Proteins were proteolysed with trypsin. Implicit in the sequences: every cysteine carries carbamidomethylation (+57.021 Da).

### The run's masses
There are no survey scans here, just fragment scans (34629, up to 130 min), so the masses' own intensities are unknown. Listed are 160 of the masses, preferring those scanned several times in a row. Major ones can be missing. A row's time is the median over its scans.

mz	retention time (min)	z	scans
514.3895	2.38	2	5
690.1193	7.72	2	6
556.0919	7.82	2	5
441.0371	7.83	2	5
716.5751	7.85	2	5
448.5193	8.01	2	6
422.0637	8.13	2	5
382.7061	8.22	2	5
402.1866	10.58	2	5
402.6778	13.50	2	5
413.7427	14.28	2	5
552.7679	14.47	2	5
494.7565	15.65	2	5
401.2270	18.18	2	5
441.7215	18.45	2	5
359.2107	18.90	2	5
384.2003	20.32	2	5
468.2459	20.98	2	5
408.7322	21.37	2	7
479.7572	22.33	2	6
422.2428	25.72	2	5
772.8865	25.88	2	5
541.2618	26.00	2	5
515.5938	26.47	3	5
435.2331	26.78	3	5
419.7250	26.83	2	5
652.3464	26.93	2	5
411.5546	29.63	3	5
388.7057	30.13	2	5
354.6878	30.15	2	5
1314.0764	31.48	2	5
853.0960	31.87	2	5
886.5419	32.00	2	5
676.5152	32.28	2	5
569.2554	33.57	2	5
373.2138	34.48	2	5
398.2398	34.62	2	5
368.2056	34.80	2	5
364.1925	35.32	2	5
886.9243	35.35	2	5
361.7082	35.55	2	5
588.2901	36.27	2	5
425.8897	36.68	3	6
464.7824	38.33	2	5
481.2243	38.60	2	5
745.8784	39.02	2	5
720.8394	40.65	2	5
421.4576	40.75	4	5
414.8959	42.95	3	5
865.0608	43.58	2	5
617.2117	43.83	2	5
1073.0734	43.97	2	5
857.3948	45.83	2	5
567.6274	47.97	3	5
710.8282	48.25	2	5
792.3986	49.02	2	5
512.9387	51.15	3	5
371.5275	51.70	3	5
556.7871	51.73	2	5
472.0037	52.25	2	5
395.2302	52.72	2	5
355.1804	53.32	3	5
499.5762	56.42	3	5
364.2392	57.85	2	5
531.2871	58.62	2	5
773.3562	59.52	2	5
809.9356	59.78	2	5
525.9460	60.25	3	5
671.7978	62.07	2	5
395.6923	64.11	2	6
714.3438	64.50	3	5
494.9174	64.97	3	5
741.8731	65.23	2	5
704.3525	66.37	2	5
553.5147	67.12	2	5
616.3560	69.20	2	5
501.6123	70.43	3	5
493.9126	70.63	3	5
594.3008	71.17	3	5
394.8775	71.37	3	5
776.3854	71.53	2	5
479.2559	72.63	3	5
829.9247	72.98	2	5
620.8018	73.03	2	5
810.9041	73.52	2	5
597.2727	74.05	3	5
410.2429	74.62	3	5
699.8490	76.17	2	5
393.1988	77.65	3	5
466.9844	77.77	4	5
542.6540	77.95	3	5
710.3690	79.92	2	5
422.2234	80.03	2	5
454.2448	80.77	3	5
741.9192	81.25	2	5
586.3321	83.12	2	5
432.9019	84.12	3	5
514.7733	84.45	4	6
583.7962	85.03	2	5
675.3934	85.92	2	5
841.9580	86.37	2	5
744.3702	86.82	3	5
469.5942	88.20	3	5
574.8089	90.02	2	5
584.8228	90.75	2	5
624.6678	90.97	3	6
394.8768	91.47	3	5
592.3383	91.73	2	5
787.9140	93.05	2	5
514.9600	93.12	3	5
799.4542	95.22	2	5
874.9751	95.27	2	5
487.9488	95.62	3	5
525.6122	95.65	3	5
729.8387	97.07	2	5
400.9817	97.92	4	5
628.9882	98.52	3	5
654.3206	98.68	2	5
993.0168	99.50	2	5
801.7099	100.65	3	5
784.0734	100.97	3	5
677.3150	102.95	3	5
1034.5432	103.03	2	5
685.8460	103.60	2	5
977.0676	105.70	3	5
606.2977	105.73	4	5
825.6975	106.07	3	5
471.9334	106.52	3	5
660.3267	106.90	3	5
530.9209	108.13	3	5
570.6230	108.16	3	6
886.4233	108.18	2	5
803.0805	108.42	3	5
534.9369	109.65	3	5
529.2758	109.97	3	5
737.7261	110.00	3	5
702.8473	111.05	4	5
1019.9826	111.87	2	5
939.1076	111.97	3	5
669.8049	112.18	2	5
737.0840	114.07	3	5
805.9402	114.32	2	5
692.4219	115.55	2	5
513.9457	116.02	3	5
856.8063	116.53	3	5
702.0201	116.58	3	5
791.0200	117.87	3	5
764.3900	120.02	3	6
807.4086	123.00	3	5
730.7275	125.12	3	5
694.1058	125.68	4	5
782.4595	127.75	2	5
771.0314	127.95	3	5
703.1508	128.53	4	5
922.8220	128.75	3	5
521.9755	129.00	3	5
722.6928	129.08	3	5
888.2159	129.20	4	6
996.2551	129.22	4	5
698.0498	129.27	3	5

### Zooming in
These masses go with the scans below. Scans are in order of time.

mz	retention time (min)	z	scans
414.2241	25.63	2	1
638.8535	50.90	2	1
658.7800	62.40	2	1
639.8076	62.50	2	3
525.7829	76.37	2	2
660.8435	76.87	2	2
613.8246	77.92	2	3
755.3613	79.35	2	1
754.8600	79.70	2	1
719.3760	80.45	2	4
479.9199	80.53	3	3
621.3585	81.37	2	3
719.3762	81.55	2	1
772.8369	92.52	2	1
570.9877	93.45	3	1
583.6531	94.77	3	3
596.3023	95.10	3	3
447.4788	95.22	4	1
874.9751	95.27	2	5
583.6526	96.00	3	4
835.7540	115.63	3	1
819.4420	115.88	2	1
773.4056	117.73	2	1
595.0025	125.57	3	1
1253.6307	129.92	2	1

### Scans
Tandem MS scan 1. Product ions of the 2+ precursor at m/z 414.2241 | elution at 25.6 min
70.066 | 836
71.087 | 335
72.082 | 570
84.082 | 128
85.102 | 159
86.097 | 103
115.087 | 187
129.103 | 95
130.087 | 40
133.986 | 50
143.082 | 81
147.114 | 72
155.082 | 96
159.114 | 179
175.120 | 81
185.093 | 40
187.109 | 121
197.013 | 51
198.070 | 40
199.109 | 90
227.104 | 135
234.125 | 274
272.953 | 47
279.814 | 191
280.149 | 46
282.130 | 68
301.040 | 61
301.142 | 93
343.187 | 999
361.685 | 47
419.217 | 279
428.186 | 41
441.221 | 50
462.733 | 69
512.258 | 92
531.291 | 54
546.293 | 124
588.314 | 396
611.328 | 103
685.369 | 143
Peaks accounted for: {"imm. P": 70.066, "imm. L/I": 86.097, "a2": 115.087, "b2": 143.082, "PG internal": 155.082, "y1": 175.120, "y6++": 343.187, "y4": 531.291, "y5": 588.314, "y6": 685.369}
Best candidate: AAPGENLR (tentative, 45%); alternatively anything else (tentative, 55%)

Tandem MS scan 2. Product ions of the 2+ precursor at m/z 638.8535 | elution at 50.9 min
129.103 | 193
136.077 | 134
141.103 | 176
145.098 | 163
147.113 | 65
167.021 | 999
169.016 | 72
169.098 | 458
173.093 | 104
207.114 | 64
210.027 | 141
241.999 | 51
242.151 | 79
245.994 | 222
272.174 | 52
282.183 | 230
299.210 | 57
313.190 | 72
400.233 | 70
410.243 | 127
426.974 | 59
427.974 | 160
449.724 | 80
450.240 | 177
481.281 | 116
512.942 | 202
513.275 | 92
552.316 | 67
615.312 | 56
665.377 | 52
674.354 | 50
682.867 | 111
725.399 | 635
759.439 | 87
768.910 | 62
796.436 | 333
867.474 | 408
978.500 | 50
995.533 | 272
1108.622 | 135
Peaks accounted for: {"a2": 141.103, "b2": 169.098, "LQ internal": 242.151, "y2": 272.174, "b3": 282.183, "ALQ internal": 313.190, "y3": 400.233, "b4": 410.243, "b5": 481.281, "b6": 552.316, "y6": 725.399, "y7": 796.436, "y8": 867.474, "y9-NH3": 978.500, "y9": 995.533, "y10": 1108.622}
Best candidate: PALQAAPVEQPR (confident, 99%)

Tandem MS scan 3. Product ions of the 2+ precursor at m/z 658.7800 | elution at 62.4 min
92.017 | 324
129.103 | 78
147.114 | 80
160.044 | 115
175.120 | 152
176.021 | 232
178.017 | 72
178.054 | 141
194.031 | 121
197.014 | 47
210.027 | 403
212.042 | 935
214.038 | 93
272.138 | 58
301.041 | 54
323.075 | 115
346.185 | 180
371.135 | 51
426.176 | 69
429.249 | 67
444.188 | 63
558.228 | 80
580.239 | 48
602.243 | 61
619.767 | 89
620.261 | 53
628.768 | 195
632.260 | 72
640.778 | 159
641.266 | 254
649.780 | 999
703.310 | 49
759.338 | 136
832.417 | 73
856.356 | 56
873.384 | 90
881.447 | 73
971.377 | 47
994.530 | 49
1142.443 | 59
Peaks accounted for: {"y1": 175.120, "y2-NH3": 272.138, "y3": 346.185, "b4-H2O": 429.249, "y4-NH3": 444.188, "y5-NH3": 558.228, "y11++": 602.243, "prec-H2O++": 649.780, "y7": 703.310, "b8": 856.356, "b9": 971.377, "b11": 1142.443}
Best candidate: IYGIEAGNDGNR, carrying a calcium ion in place of two protons (+37.947 Da) at an undetermined site (tentative, 40%); alternatively anything else (tentative, 60%)

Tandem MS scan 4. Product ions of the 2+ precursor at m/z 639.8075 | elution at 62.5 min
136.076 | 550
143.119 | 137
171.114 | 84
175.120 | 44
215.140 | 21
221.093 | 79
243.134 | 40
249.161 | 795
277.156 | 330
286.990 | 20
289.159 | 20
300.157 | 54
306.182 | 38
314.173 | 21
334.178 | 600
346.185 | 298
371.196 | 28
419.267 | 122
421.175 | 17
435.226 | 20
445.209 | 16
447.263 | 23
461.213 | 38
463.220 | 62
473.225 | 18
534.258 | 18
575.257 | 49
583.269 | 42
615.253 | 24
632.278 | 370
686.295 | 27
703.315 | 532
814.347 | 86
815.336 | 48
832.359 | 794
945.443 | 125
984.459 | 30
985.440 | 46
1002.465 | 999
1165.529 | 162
Peaks accounted for: {"imm. Y": 136.076, "GI-CO internal": 143.119, "GI internal": 171.114, "y1": 175.120, "IE-CO internal": 215.140, "YG internal": 221.093, "IE internal": 243.134, "a2": 249.161, "b2": 277.156, "GIE internal": 300.157, "a3": 306.182, "IEA internal": 314.173, "b3": 334.178, "y3": 346.185, "GIEA internal": 371.196, "a4": 419.267, "b4": 447.263, "y4": 461.213, "YGIE internal": 463.220, "y9++": 473.225, "y5": 575.257, "y11++": 583.269, "y6-NH3": 615.253, "y6": 632.278, "y7-NH3": 686.295, "y7": 703.315, "y8-H2O": 814.347, "y8-NH3": 815.336, "y8": 832.359, "y9": 945.443, "y10-H2O": 984.459, "y10-NH3": 985.440, "y10": 1002.465, "y11": 1165.529}
Best candidate: IYGIEAGNDGNR (confident, 99%)

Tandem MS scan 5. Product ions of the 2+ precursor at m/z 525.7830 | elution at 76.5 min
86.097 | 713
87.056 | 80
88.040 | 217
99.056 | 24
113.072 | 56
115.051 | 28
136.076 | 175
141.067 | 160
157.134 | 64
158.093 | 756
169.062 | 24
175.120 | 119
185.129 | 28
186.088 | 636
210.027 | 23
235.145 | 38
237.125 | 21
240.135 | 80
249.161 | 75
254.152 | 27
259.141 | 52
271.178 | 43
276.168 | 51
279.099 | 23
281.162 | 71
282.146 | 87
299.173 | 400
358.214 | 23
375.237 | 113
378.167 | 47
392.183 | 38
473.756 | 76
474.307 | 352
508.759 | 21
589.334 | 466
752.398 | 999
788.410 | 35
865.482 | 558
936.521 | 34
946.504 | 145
Peaks accounted for: {"imm. L/I": 86.097, "a1": 87.056, "imm. D": 88.040, "imm. Y": 136.076, "AL-CO internal": 157.134, "a2": 158.093, "b2-NH3": 169.062, "y1": 175.120, "AL internal": 185.129, "b2": 186.088, "y2-NH3": 259.141, "a3": 271.178, "y2": 276.168, "YD internal": 279.099, "b3-H2O": 281.162, "b3-NH3": 282.146, "b3": 299.173, "y3-NH3": 358.214, "y3": 375.237, "YDV internal": 378.167, "LYD internal": 392.183, "y4": 474.307, "y5": 589.334, "y6": 752.398, "y7": 865.482, "y8": 936.521}
Best candidate: NALYDVVTR (fairly confident, 95%)

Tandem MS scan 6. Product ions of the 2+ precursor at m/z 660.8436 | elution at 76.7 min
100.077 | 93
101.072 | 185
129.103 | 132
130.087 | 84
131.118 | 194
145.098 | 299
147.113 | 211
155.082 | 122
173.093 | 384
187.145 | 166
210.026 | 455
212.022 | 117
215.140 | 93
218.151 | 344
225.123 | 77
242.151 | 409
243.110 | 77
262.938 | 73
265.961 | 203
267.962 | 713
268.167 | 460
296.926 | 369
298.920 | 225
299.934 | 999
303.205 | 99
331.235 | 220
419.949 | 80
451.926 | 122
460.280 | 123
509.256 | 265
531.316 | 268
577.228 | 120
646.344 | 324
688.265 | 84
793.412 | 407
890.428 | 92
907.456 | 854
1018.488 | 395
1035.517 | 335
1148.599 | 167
Peaks accounted for: {"imm. Q": 101.072, "y1-H2O": 129.103, "y1-NH3": 130.087, "a2": 145.098, "y1": 147.113, "b2-H2O": 155.082, "b2": 173.093, "TL-CO internal": 187.145, "TL internal": 215.140, "y2": 218.151, "LQ internal": 242.151, "QN internal": 243.110, "b3-H2O": 268.167, "y3": 331.235, "y4": 460.280, "y9-H2O++": 509.256, "y5": 531.316, "y6": 646.344, "y7": 793.412, "y8-NH3": 890.428, "y8": 907.456, "y9-NH3": 1018.488, "y9": 1035.517, "y10": 1148.599}
Best candidate: ATLQNFDAEIAK (confident, 99%)

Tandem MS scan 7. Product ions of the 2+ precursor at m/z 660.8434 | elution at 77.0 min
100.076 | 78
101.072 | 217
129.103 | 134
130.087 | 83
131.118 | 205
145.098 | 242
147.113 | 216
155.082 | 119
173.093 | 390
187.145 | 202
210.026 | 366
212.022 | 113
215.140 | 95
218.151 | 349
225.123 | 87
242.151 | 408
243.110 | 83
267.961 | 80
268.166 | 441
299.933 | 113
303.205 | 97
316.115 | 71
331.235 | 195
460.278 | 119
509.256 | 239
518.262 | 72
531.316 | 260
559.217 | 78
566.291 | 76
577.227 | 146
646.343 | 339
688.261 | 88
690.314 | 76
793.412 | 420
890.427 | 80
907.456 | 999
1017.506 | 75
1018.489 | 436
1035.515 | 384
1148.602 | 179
The same precursor as scan 6 and at about the same time. Recurring here: that scan's y3, y4, y5, y6, y7, y8, y9 and y10.
Peaks accounted for: {"imm. Q": 101.072, "y1-H2O": 129.103, "y1-NH3": 130.087, "a2": 145.098, "y1": 147.113, "b2-H2O": 155.082, "b2": 173.093, "TL-CO internal": 187.145, "TL internal": 215.140, "y2": 218.151, "LQ internal": 242.151, "QN internal": 243.110, "b3-H2O": 268.166, "DAE internal": 316.115, "y3": 331.235, "y4": 460.278, "y9-H2O++": 509.256, "y9++": 518.262, "y5": 531.316, "y10-NH3++": 566.291, "y6": 646.343, "y7": 793.412, "y8-NH3": 890.427, "y8": 907.456, "y9-H2O": 1017.506, "y9-NH3": 1018.489, "y9": 1035.515, "y10": 1148.602}
Best candidate: ATLQNFDAEIAK (confident, 99%)

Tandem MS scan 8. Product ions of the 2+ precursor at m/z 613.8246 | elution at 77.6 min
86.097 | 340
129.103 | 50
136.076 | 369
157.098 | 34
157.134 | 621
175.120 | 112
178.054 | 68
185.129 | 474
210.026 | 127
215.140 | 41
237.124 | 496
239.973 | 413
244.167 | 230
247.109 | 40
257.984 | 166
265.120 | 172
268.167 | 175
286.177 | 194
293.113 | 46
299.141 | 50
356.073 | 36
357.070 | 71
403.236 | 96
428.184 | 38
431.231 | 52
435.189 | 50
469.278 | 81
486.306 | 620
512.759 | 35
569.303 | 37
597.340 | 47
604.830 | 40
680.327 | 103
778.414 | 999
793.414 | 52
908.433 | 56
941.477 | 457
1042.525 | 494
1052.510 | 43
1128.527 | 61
Peaks accounted for: {"imm. L/I": 86.097, "imm. Y": 136.076, "a2": 157.134, "y1": 175.120, "b2": 185.129, "LT internal": 215.140, "TY-CO internal": 237.124, "TY-H2O internal": 247.109, "TY internal": 265.120, "b3-H2O": 268.167, "b3": 286.177, "YE internal": 293.113, "TYY internal": 428.184, "b4-H2O": 431.231, "y4-NH3": 469.278, "y4": 486.306, "y8-H2O++": 512.759, "y9-H2O++": 569.303, "y5-H2O": 597.340, "y6": 778.414, "y7": 941.477, "y8": 1042.525}
Best candidate: ALTYYEPTLR (confident, 99%)

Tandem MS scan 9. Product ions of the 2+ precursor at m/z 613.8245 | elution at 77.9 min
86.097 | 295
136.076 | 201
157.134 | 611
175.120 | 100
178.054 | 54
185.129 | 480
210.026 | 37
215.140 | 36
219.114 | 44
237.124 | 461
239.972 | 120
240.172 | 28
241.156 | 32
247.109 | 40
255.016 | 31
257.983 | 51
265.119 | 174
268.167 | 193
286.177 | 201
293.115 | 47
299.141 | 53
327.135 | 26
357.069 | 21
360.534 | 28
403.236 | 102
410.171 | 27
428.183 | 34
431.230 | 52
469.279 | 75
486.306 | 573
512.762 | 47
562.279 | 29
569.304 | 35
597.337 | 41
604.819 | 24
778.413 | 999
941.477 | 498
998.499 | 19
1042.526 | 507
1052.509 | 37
The same precursor as scan 8 and at about the same time. The peaks in common include that scan's b2, b3, y1, y4, y6, y7 and y8.
Peaks accounted for: {"imm. L/I": 86.097, "imm. Y": 136.076, "a2": 157.134, "y1": 175.120, "b2": 185.129, "LT internal": 215.140, "TY-CO internal": 237.124, "TY-H2O internal": 247.109, "TY internal": 265.119, "b3-H2O": 268.167, "b3": 286.177, "YE internal": 293.115, "YY-CO internal": 299.141, "YY internal": 327.135, "TYY-H2O internal": 410.171, "TYY internal": 428.183, "b4-H2O": 431.230, "y4-NH3": 469.279, "y4": 486.306, "y8-H2O++": 512.762, "y9-H2O++": 569.304, "y5-H2O": 597.337, "prec-H2O++": 604.819, "y6": 778.413, "y7": 941.477, "y8": 1042.526}
Best candidate: ALTYYEPTLR (confident, 99%)

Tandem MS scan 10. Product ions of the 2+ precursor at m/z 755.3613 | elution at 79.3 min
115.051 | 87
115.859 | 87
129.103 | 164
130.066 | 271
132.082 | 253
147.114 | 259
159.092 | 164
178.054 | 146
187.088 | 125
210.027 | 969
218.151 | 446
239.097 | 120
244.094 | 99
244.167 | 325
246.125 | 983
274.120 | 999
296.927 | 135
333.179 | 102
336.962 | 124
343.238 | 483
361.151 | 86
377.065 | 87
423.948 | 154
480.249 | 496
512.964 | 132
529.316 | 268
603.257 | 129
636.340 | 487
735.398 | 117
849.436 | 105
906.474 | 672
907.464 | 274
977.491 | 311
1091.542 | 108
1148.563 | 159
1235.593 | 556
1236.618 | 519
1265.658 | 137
Peaks accounted for: {"y1-H2O": 129.103, "y1": 147.114, "imm. W": 159.092, "y2": 218.151, "a2": 246.125, "b2": 274.120, "y3": 333.179, "b3": 361.151, "y4": 480.249, "b6": 603.257, "y6": 636.340, "y7": 735.398, "y8": 849.436, "y9": 906.474, "y10": 977.491, "y11": 1091.542, "y12": 1148.563, "y13": 1235.593}
Best candidate: SWSGNAGNVGVFDAK via the M+1 peak (confident, 99%)

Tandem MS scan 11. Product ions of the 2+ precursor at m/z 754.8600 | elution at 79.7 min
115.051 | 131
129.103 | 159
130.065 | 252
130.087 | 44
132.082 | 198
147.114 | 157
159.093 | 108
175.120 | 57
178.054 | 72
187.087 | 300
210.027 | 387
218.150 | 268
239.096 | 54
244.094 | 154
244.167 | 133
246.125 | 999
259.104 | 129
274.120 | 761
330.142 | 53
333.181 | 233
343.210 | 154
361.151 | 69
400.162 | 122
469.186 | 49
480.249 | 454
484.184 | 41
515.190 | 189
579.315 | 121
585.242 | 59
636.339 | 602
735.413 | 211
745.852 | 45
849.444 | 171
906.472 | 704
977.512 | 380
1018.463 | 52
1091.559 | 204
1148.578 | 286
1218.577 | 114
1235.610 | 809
Peaks accounted for: {"y1-H2O": 129.103, "y1-NH3": 130.087, "y1": 147.114, "imm. W": 159.093, "y2": 218.150, "a2": 246.125, "SGN internal": 259.104, "b2": 274.120, "SGNA internal": 330.142, "y3": 333.181, "b3": 361.151, "b4-H2O": 400.162, "y4": 480.249, "b5-NH3": 515.190, "y5": 579.315, "b6-H2O": 585.242, "y6": 636.339, "y7": 735.413, "prec-H2O++": 745.852, "y8": 849.444, "y9": 906.472, "y10": 977.512, "y11": 1091.559, "y12": 1148.578, "y13-NH3": 1218.577, "y13": 1235.610}
Best candidate: SWSGNAGNVGVFDAK (confident, 99%)

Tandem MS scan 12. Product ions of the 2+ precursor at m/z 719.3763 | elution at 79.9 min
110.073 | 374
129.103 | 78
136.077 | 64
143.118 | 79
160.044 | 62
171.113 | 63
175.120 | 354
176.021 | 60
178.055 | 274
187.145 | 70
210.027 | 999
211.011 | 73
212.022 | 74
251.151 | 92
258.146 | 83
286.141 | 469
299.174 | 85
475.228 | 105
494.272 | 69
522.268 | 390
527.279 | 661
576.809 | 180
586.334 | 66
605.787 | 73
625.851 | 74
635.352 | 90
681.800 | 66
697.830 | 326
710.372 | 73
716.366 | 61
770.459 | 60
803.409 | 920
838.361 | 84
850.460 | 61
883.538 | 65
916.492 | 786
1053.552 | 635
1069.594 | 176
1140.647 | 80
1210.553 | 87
Peaks accounted for: {"imm. H": 110.073, "GL-CO internal": 143.118, "GL internal": 171.113, "y1": 175.120, "HI internal": 251.151, "a3": 258.146, "b3": 286.141, "LAN internal": 299.174, "y4": 475.228, "a5": 494.272, "b5": 522.268, "y9++": 527.279, "y10++": 576.809, "b6": 635.352, "prec-H2O++": 710.372, "y6": 716.366, "y7": 803.409, "y8": 916.492, "y9": 1053.552}
Best candidate: DGLVHISQLANDR (confident, 99%)

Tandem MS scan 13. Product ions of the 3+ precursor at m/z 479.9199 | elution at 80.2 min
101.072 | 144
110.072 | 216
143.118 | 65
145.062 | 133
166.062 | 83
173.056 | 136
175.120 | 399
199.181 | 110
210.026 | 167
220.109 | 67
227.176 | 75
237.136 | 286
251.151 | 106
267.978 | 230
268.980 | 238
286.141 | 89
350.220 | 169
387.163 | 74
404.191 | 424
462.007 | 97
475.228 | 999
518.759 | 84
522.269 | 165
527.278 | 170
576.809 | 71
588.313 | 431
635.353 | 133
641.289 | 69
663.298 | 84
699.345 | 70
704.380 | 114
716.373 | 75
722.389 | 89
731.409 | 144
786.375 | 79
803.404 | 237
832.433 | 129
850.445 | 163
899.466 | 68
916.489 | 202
The same neutral mass as scan 12, in a different charge state and at about the same time. Recurring here: scan 12's b6, y1, y4, y6, y7, y8, y9++ and y10++.
Peaks accounted for: {"imm. Q": 101.072, "imm. H": 110.072, "a2": 145.062, "b2": 173.056, "y1": 175.120, "VH internal": 237.136, "HI internal": 251.151, "b3": 286.141, "LVH internal": 350.220, "y3-NH3": 387.163, "y3": 404.191, "y4": 475.228, "y9-NH3++": 518.759, "b5": 522.269, "y9++": 527.278, "y10++": 576.809, "y5": 588.313, "b6": 635.353, "y6-NH3": 699.345, "b7-H2O": 704.380, "y6": 716.373, "b7": 722.389, "y7-NH3": 786.375, "y7": 803.404, "b8-H2O": 832.433, "b8": 850.445, "y8-NH3": 899.466, "y8": 916.489}
Best candidate: DGLVHISQLANDR (confident, 99%)

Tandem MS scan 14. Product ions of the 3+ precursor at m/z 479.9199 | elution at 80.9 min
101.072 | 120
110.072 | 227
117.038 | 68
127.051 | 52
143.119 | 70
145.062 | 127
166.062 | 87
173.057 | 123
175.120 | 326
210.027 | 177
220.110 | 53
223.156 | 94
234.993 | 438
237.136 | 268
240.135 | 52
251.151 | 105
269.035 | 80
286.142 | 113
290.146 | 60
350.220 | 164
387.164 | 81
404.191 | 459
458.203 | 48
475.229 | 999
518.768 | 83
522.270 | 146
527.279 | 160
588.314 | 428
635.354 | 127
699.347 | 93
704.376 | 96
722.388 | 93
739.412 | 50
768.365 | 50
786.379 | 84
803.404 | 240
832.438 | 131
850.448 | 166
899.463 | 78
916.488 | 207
Same precursor as scan 13. Recurring here: that scan's b8, y1, y3, y4, y5, y7, y8 and y9++.
Peaks accounted for: {"imm. Q": 101.072, "imm. H": 110.072, "a2": 145.062, "b2": 173.057, "y1": 175.120, "HI-CO internal": 223.156, "VH internal": 237.136, "HI internal": 251.151, "b3": 286.142, "y2": 290.146, "LVH internal": 350.220, "y3-NH3": 387.164, "y3": 404.191, "y4-NH3": 458.203, "y4": 475.229, "y9-NH3++": 518.768, "b5": 522.270, "y9++": 527.279, "y5": 588.314, "b6": 635.354, "y6-NH3": 699.347, "b7-H2O": 704.376, "b7": 722.388, "y7-NH3": 786.379, "y7": 803.404, "b8-H2O": 832.438, "b8": 850.448, "y8-NH3": 899.463, "y8": 916.488}
Best candidate: DGLVHISQLANDR (confident, 99%)

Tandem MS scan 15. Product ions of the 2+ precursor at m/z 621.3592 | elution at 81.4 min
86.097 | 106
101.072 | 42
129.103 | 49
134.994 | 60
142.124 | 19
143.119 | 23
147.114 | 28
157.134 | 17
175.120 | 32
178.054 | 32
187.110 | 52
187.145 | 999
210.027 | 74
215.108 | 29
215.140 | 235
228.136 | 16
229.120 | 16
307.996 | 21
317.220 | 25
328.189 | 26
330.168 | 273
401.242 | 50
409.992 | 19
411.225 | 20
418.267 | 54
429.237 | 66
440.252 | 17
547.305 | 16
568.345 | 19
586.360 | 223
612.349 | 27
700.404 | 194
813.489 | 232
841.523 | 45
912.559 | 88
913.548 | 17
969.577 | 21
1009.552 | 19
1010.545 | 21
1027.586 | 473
Peaks accounted for: {"imm. L/I": 86.097, "y1-H2O": 129.103, "y1": 147.114, "a2": 187.145, "b2": 215.140, "IN internal": 228.136, "ID internal": 229.120, "y3": 317.220, "IDV internal": 328.189, "b3": 330.168, "y4-NH3": 401.242, "b4-H2O": 411.225, "y4": 418.267, "b4": 429.237, "PATGL internal": 440.252, "y6-H2O": 568.345, "y6": 586.360, "y7": 700.404, "y8": 813.489, "y9": 912.559, "y10": 1027.586}
Best candidate: TIDVINPATGLK (confident, 99%)

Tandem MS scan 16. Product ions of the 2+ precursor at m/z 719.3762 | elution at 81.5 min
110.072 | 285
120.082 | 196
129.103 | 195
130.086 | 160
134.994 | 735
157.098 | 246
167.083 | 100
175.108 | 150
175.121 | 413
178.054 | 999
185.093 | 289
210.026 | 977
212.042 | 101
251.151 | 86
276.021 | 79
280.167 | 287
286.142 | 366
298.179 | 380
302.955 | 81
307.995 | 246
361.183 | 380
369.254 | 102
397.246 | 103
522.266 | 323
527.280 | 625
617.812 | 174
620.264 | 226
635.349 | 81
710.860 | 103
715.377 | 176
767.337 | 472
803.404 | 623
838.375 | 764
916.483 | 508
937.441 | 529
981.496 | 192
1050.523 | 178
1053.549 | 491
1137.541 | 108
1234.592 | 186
Same neutral mass as scan 13, in a different charge state. Shared peaks include that scan's b3, b5, b6, y1, y7, y8 and y9++.
Peaks accounted for: {"imm. H": 110.072, "y1": 175.121, "b3": 286.142, "b5": 522.266, "y9++": 527.280, "b6": 635.349, "prec-NH3++": 710.860, "y7": 803.404, "y8": 916.483, "y9": 1053.549}
Best candidate: DGLVHISQLANDR (fairly confident, 90%)
Another precursor seems to contribute: TTPSIVAFSGDGER (2+), giving y3 361.183, y6 620.264, y7 767.337, y8 838.375, y9 937.441, y10 1050.523

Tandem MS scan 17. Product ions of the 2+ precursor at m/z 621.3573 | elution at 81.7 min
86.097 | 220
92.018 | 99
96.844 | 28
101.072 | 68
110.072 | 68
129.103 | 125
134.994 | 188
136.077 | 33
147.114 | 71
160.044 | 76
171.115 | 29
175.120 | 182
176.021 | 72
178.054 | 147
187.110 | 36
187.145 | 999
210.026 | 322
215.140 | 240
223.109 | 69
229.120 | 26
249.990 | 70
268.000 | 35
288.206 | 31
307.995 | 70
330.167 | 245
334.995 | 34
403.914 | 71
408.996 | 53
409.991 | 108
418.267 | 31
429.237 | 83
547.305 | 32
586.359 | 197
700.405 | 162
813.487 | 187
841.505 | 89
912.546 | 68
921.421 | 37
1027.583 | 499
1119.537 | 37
Same precursor as scan 15 and at about the same time. Recurring here: scan 15's b4, y1, y4, y6, y7, y8, y9 and y10.
Peaks accounted for: {"imm. L/I": 86.097, "y1-H2O": 129.103, "y1": 147.114, "GL internal": 171.115, "a2": 187.145, "b2": 215.140, "ID internal": 229.120, "b3": 330.167, "y4": 418.267, "b4": 429.237, "y6": 586.359, "y7": 700.405, "y8": 813.487, "y9": 912.546, "y10": 1027.583}
Best candidate: TIDVINPATGLK (confident, 99%)

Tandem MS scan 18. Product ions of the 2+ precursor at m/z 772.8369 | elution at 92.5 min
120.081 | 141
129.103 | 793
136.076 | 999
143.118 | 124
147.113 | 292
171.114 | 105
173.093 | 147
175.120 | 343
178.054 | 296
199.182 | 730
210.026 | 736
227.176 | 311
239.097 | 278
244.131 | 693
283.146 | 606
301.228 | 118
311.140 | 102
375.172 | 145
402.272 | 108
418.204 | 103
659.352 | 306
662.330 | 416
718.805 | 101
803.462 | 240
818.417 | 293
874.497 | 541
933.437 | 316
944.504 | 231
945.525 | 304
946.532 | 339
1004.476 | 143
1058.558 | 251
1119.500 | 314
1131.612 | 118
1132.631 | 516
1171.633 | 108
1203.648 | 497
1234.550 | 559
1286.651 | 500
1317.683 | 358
Peaks accounted for: {"imm. F": 120.081, "imm. Y": 136.076, "y1": 175.120, "a2": 283.146, "b2": 311.140, "y3": 418.204, "y5": 662.330, "y7": 818.417, "y8": 933.437, "y9": 1004.476, "y10": 1119.500, "y11": 1234.550}
Best candidate: YFDDADGVMIENR (confident, 99%)

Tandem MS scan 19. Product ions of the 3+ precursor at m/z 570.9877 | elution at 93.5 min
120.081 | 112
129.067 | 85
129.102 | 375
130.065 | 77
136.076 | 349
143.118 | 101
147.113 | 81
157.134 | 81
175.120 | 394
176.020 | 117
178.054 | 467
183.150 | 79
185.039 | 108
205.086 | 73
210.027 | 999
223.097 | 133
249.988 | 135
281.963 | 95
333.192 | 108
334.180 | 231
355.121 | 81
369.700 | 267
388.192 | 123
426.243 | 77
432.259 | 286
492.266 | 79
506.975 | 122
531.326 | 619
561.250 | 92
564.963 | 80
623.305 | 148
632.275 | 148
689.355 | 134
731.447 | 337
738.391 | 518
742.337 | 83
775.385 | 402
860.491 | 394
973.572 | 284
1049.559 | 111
Peaks accounted for: {"y1": 175.120, "y3": 333.192, "b6++": 334.180, "b7++": 369.700, "b8++": 426.243, "y4": 432.259, "y5": 531.326, "y7": 731.447, "b7": 738.391, "y8": 860.491, "y9": 973.572}
Best candidate: AREVNPAIESIVVSAR (confident, 99%)

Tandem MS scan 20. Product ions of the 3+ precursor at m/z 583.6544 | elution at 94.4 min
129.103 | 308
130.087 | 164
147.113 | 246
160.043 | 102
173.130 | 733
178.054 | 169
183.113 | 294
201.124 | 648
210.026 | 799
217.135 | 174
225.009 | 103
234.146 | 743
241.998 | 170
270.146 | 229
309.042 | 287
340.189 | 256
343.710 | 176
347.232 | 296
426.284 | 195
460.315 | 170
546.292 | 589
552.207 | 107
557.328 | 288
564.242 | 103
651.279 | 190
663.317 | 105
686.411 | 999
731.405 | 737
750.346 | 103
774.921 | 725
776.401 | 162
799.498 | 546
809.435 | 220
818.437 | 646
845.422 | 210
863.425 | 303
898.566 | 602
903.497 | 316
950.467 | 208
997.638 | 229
Peaks accounted for: {"y1-H2O": 129.103, "y1-NH3": 130.087, "y1": 147.113, "a2": 173.130, "b2-H2O": 183.113, "b2": 201.124, "y2": 234.146, "b3-H2O": 270.146, "LPE internal": 340.189, "y6++": 343.710, "y3": 347.232, "y4": 460.315, "PDDHV internal": 564.242, "PDDHVV internal": 663.317, "y6": 686.411, "y13++": 731.405, "y14++": 774.921, "y7": 799.498, "y15-H2O++": 809.435, "y15++": 818.437, "y8": 898.566, "b9": 950.467, "y9": 997.638}
Best candidate: LSSPDDHVVLPEIISK (confident, 99%)

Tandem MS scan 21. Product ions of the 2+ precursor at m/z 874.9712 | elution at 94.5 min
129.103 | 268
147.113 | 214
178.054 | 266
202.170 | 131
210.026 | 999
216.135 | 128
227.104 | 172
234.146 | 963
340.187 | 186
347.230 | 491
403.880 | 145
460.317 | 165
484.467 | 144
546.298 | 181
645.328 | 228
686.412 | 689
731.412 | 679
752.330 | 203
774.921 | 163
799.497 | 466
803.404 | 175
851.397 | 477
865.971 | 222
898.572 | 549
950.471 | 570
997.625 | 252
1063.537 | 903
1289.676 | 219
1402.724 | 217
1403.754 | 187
Same neutral mass as scan 20, at another charge and at about the same time. The peaks in common include scan 20's y3, y4, y6, y7, y8, y9, y13++ and y14++.
Peaks accounted for: {"y1-H2O": 129.103, "y1": 147.113, "y2-H2O": 216.135, "PE internal": 227.104, "y2": 234.146, "LPE internal": 340.187, "y3": 347.230, "y4": 460.317, "b12++": 645.328, "y6": 686.412, "y13++": 731.412, "b7": 752.330, "y14++": 774.921, "y7": 799.497, "b8": 851.397, "prec-H2O++": 865.971, "y8": 898.572, "b9": 950.471, "y9": 997.625, "b10": 1063.537, "b13": 1402.724}
Best candidate: LSSPDDHVVLPEIISK (confident, 99%)

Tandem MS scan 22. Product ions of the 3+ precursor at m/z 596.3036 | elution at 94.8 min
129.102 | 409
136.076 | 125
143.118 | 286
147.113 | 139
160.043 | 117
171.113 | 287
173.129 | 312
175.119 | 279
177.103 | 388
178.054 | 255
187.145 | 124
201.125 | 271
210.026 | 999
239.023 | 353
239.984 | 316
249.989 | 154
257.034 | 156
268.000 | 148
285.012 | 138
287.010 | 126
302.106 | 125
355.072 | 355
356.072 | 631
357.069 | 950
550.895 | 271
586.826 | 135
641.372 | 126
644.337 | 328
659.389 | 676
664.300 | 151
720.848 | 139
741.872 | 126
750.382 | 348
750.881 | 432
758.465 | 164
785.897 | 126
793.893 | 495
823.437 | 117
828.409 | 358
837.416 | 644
Against scan 20, this peptide measures about 37.95 Da heavier. Recurring here: that scan's b2 and y1. Moved by the same mass, divided by the ion's charge: scan 20's y13++ to 750.382, y14++ to 793.893, y15++ to 837.416.
Peaks accounted for: {"y1-H2O": 129.102, "y1": 147.113, "a2": 173.129, "b2": 201.125, "y10++": 586.826, "y11++": 644.337, "b12++": 664.300, "b13++": 720.848, "y13-NH3++": 741.872, "y13++": 750.382, "y13++ M+1": 750.881, "y14++": 793.893, "y15-H2O++": 828.409, "y15++": 837.416}
Best candidate: LSSPDDHVVLPEIISK, carrying a potassium ion in place of a proton (+37.956 Da) at an undetermined site (fairly confident, 90%)

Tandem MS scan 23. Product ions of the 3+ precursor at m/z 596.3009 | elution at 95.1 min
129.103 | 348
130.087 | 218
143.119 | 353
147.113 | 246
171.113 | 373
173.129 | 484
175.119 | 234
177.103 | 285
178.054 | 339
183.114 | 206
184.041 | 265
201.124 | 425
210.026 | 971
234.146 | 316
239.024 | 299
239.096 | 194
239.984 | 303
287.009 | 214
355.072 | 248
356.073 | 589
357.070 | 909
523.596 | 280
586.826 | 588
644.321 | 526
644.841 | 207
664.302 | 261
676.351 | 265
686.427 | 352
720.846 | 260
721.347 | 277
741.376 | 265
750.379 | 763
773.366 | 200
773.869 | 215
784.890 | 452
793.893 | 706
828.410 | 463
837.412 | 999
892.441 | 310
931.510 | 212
Compared with scan 20, the neutral mass is about 37.94 Da heavier. The peaks in common include scan 20's b2, y1 and y2. Moved by the same mass, divided by the ion's charge: scan 20's y13++ to 750.379, y14++ to 793.893, y15++ to 837.412.
Peaks accounted for: {"y1-H2O": 129.103, "y1-NH3": 130.087, "y1": 147.113, "a2": 173.129, "b2-H2O": 183.114, "b2": 201.124, "y2": 234.146, "y10++": 586.826, "b12++": 664.302, "b13++": 720.846, "b13++ M+1": 721.347, "y13-H2O++": 741.376, "y13++": 750.379, "y14-H2O++": 784.890, "y14++": 793.893, "y15-H2O++": 828.410, "y15++": 837.412}
Best candidate: LSSPDDHVVLPEIISK with a calcium ion in place of two protons (+37.947 Da) (unlocalised) (fairly confident, 90%)

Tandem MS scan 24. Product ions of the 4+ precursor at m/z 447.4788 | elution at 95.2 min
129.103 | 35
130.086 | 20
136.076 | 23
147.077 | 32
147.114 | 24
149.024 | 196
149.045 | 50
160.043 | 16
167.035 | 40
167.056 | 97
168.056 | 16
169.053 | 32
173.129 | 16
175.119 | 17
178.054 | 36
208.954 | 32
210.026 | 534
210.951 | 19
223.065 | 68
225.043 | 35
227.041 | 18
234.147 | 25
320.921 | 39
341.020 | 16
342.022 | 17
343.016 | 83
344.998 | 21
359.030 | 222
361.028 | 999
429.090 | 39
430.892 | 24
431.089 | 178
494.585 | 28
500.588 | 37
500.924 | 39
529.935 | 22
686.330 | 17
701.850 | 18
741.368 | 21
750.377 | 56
Peaks accounted for: no ion series assigned
Best candidate: unidentified

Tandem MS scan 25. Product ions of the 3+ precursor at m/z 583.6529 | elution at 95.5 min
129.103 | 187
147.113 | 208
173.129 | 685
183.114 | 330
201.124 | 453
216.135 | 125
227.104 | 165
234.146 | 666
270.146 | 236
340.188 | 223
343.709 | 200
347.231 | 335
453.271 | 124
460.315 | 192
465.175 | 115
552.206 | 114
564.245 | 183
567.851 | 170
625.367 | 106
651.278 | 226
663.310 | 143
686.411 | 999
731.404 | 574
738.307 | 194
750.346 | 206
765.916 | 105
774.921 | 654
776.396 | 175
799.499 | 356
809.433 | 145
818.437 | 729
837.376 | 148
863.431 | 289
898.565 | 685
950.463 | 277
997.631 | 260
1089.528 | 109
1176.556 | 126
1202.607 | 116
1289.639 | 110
Same precursor as scan 20. The peaks in common include that scan's y6, y6++, y7, y8, y9, y13++, y14++ and y15++.
Peaks accounted for: {"y1-H2O": 129.103, "y1": 147.113, "a2": 173.129, "b2-H2O": 183.114, "b2": 201.124, "y2-H2O": 216.135, "PE internal": 227.104, "y2": 234.146, "b3-H2O": 270.146, "LPE internal": 340.188, "y6++": 343.709, "y3": 347.231, "LPEI internal": 453.271, "y4": 460.315, "PDDH internal": 465.175, "PDDHV internal": 564.245, "y10++": 567.851, "y11++": 625.367, "PDDHVV internal": 663.310, "y6": 686.411, "y13++": 731.404, "y14-H2O++": 765.916, "y14++": 774.921, "y7": 799.499, "y15-H2O++": 809.433, "y15++": 818.437, "y8": 898.565, "b9": 950.463, "y9": 997.631, "b12": 1289.639}
Best candidate: LSSPDDHVVLPEIISK (confident, 99%)

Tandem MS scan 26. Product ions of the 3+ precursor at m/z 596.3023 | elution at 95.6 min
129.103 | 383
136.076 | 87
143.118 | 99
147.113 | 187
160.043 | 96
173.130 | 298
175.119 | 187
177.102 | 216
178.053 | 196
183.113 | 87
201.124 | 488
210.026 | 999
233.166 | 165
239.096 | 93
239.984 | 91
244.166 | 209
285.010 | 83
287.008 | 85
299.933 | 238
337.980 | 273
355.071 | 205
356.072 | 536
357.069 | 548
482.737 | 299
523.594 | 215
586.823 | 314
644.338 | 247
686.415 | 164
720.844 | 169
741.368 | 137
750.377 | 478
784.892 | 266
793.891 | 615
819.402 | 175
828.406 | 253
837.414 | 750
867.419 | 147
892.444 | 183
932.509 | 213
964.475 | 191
Peaks accounted for: {"y1-H2O": 129.103, "y1": 147.113, "a2": 173.130, "b2-H2O": 183.113, "b2": 201.124, "y11++": 644.338, "y6": 686.415, "b13++": 720.844, "y13-H2O++": 741.368, "y13++": 750.377, "y14-H2O++": 784.892, "y14++": 793.891, "y15-H2O++": 828.406, "y15++": 837.414}
Best candidate: LSSPDDHVVLPEIISK with a calcium ion in place of two protons (+37.947 Da) (unlocalised) (tentative, 40%); alternatively anything else (tentative, 60%)

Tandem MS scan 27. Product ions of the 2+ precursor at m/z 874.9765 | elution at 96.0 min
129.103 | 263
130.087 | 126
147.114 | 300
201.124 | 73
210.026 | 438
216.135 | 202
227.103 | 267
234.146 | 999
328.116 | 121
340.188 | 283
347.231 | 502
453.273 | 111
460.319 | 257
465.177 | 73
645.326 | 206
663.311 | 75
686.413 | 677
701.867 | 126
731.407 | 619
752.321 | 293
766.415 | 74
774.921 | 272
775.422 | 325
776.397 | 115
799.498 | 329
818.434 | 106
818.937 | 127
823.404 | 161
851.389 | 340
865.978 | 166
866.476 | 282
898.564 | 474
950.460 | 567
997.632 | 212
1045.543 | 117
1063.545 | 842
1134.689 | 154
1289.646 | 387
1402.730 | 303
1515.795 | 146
The same neutral mass as scan 25, in a different charge state and at about the same time. Recurring here: that scan's y4, y6, y7, y8, y9, y13++, y14++ and y15++.
Peaks accounted for: {"y1-H2O": 129.103, "y1-NH3": 130.087, "y1": 147.114, "b2": 201.124, "y2-H2O": 216.135, "PE internal": 227.103, "y2": 234.146, "PDD internal": 328.116, "LPE internal": 340.188, "y3": 347.231, "LPEI internal": 453.273, "y4": 460.319, "PDDH internal": 465.177, "b12++": 645.326, "PDDHVV internal": 663.311, "y6": 686.413, "b13++": 701.867, "y13++": 731.407, "b7": 752.321, "y14-NH3++": 766.415, "y14++": 774.921, "y14++ M+1": 775.422, "y7": 799.498, "y15++": 818.434, "y15++ M+1": 818.937, "a8": 823.404, "b8": 851.389, "prec-H2O++": 865.978, "prec-NH3++": 866.476, "y8": 898.564, "b9": 950.460, "y9": 997.632, "b10-H2O": 1045.543, "b10": 1063.545, "y10": 1134.689, "b12": 1289.646, "b13": 1402.730, "b14": 1515.795}
Best candidate: LSSPDDHVVLPEIISK (confident, 99%)

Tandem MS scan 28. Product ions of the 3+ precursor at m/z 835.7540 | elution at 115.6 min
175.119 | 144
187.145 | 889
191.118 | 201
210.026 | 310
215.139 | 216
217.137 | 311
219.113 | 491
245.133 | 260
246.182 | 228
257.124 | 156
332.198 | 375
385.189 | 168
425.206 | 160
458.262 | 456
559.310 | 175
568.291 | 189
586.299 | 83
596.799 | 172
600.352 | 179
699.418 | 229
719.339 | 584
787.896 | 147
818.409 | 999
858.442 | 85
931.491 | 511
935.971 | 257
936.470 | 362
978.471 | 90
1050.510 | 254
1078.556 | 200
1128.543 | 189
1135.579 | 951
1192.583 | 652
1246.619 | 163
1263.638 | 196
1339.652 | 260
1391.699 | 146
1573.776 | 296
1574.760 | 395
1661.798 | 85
Peaks accounted for: {"a2": 217.137, "b2": 245.133, "y2": 246.182, "GAQ internal": 257.124, "b4-H2O": 385.189, "y4": 458.262, "y5": 559.310, "y10++": 568.291, "y6": 719.339, "y7": 818.409, "b8": 858.442, "y8": 931.491, "y9": 1078.556, "y10": 1135.579, "y11-NH3": 1246.619, "y11": 1263.638, "y13": 1391.699, "y15-NH3": 1573.776, "b16": 1574.760}
Best candidate: LMSAIDNLGAQGAQGFIVCTPDVK (confident, 99%)

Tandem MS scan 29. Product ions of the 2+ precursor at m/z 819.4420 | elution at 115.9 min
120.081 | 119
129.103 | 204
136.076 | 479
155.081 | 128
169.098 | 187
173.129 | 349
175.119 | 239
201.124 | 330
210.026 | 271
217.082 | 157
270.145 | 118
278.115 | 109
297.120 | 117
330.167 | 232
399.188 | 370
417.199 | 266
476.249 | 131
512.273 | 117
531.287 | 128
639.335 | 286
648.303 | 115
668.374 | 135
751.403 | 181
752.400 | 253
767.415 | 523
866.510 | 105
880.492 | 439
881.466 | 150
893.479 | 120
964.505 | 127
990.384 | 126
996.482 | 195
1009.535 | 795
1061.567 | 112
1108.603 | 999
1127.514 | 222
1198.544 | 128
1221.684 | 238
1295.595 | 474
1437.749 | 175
Peaks accounted for: {"imm. Y": 136.076, "a2": 173.129, "y1": 175.119, "b2": 201.124, "SE internal": 217.082, "b3-H2O": 270.145, "LSE internal": 330.167, "b4-H2O": 399.188, "b4": 417.199, "b5-H2O": 512.273, "y7": 880.492, "y8": 1009.535, "y9": 1108.603, "y10": 1221.684}
Best candidate: SLSEIVELQTSYLR (confident, 99%)

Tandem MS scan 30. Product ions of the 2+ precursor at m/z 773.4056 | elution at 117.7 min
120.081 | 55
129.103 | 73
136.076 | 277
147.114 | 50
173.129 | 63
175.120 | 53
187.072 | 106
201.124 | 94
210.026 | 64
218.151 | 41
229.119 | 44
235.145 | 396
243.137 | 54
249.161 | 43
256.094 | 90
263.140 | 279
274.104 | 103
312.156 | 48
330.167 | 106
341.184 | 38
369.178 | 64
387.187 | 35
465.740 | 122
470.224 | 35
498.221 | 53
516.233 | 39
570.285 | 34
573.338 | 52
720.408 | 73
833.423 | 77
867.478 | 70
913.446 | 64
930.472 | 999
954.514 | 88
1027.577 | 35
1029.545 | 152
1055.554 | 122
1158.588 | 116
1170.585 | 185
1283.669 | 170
Peaks accounted for: {"imm. F": 120.081, "y1-H2O": 129.103, "imm. Y": 136.076, "y1": 147.114, "y2-NH3": 201.124, "y2": 218.151, "LD internal": 229.119, "a2": 235.145, "b2": 263.140, "LDT-H2O internal": 312.156, "LDT internal": 330.167, "y5": 573.338, "y6": 720.408, "y7": 867.478, "y8": 954.514, "y9": 1055.554, "y10": 1170.585, "y11": 1283.669}
Best candidate: VYLDTSFFNQLAK (fairly confident, 90%)
Another precursor seems to contribute: GESLEVPPLWMMR (2+), giving y1 175.120, b2 187.072, b3 274.104, b4 387.187, b5 516.233, y6 833.423, y7 930.472, y8 1029.545, y9 1158.588

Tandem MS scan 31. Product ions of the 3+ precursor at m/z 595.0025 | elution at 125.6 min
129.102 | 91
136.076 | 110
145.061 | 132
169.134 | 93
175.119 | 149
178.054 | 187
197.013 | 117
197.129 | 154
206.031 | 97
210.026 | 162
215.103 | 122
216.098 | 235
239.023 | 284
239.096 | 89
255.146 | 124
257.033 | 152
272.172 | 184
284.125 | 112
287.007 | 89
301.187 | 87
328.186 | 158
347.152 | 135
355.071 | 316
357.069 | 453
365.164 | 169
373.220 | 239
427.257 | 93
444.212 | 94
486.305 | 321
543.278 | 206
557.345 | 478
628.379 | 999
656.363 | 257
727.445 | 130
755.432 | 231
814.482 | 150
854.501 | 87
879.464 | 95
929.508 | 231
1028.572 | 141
Peaks accounted for: {"b2": 145.061, "y1": 175.119, "DV internal": 215.103, "b3": 216.098, "y2-NH3": 255.146, "y2": 272.172, "IDV internal": 328.186, "y3": 373.220, "DVLV internal": 427.257, "b5": 444.212, "y4": 486.305, "b6": 543.278, "y5": 557.345, "y6": 628.379, "b7": 656.363, "y7": 727.445, "b8": 755.432, "y8": 814.482, "b9": 854.501, "y9": 929.508, "y10": 1028.572}
Best candidate: SGAIDVLVVDSVAALTPR (confident, 99%)

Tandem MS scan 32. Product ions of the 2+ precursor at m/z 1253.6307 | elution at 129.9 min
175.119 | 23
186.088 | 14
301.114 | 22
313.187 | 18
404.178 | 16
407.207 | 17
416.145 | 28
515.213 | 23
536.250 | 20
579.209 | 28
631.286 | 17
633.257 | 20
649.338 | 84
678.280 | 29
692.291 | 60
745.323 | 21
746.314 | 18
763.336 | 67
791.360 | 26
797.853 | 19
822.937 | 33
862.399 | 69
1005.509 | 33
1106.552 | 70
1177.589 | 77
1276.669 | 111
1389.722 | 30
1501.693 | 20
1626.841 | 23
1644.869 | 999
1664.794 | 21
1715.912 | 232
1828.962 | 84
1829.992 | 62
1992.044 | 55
Peaks accounted for: {"y1": 175.119, "GQ internal": 186.088, "DGQ internal": 301.114, "y3": 407.207, "DDGQ internal": 416.145, "b5": 515.213, "y4": 536.250, "y5": 649.338, "b6": 678.280, "b7": 791.360, "y15++": 822.937, "b8": 862.399, "y8": 1005.509, "y9": 1106.552, "y10": 1177.589, "y11": 1276.669, "y12": 1389.722, "y15-H2O": 1626.841, "y15": 1644.869, "y16": 1715.912, "y17": 1828.962, "y18": 1992.044}
Best candidate: VDDGQYLAPGTIVATLQDLETMR (confident, 99%)

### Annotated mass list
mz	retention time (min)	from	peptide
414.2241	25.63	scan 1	AAPGENLR (only a guess)
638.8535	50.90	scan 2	PALQAAPVEQPR
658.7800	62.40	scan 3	IYGIEAGNDGNR plus a calcium ion in place of two protons (+37.947 Da), site not determined (only a guess)
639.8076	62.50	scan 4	IYGIEAGNDGNR
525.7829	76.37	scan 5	NALYDVVTR
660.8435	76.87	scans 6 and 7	ATLQNFDAEIAK
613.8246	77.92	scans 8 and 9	ALTYYEPTLR
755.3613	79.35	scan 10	SWSGNAGNVGVFDAK via the M+1 peak
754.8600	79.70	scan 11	SWSGNAGNVGVFDAK
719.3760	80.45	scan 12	DGLVHISQLANDR
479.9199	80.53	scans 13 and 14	DGLVHISQLANDR
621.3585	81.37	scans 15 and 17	TIDVINPATGLK
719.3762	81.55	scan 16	DGLVHISQLANDR
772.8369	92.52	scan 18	YFDDADGVMIENR
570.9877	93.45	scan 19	AREVNPAIESIVVSAR
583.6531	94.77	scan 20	LSSPDDHVVLPEIISK
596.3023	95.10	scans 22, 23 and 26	LSSPDDHVVLPEIISK with a calcium ion in place of two protons (+37.947 Da); the site is not settled
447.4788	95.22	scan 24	unlabelled
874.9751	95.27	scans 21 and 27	LSSPDDHVVLPEIISK
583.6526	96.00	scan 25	LSSPDDHVVLPEIISK
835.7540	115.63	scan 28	LMSAIDNLGAQGAQGFIVCTPDVK
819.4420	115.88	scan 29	SLSEIVELQTSYLR
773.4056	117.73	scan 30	VYLDTSFFNQLAK
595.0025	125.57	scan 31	SGAIDVLVVDSVAALTPR
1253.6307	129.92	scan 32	VDDGQYLAPGTIVATLQDLETMR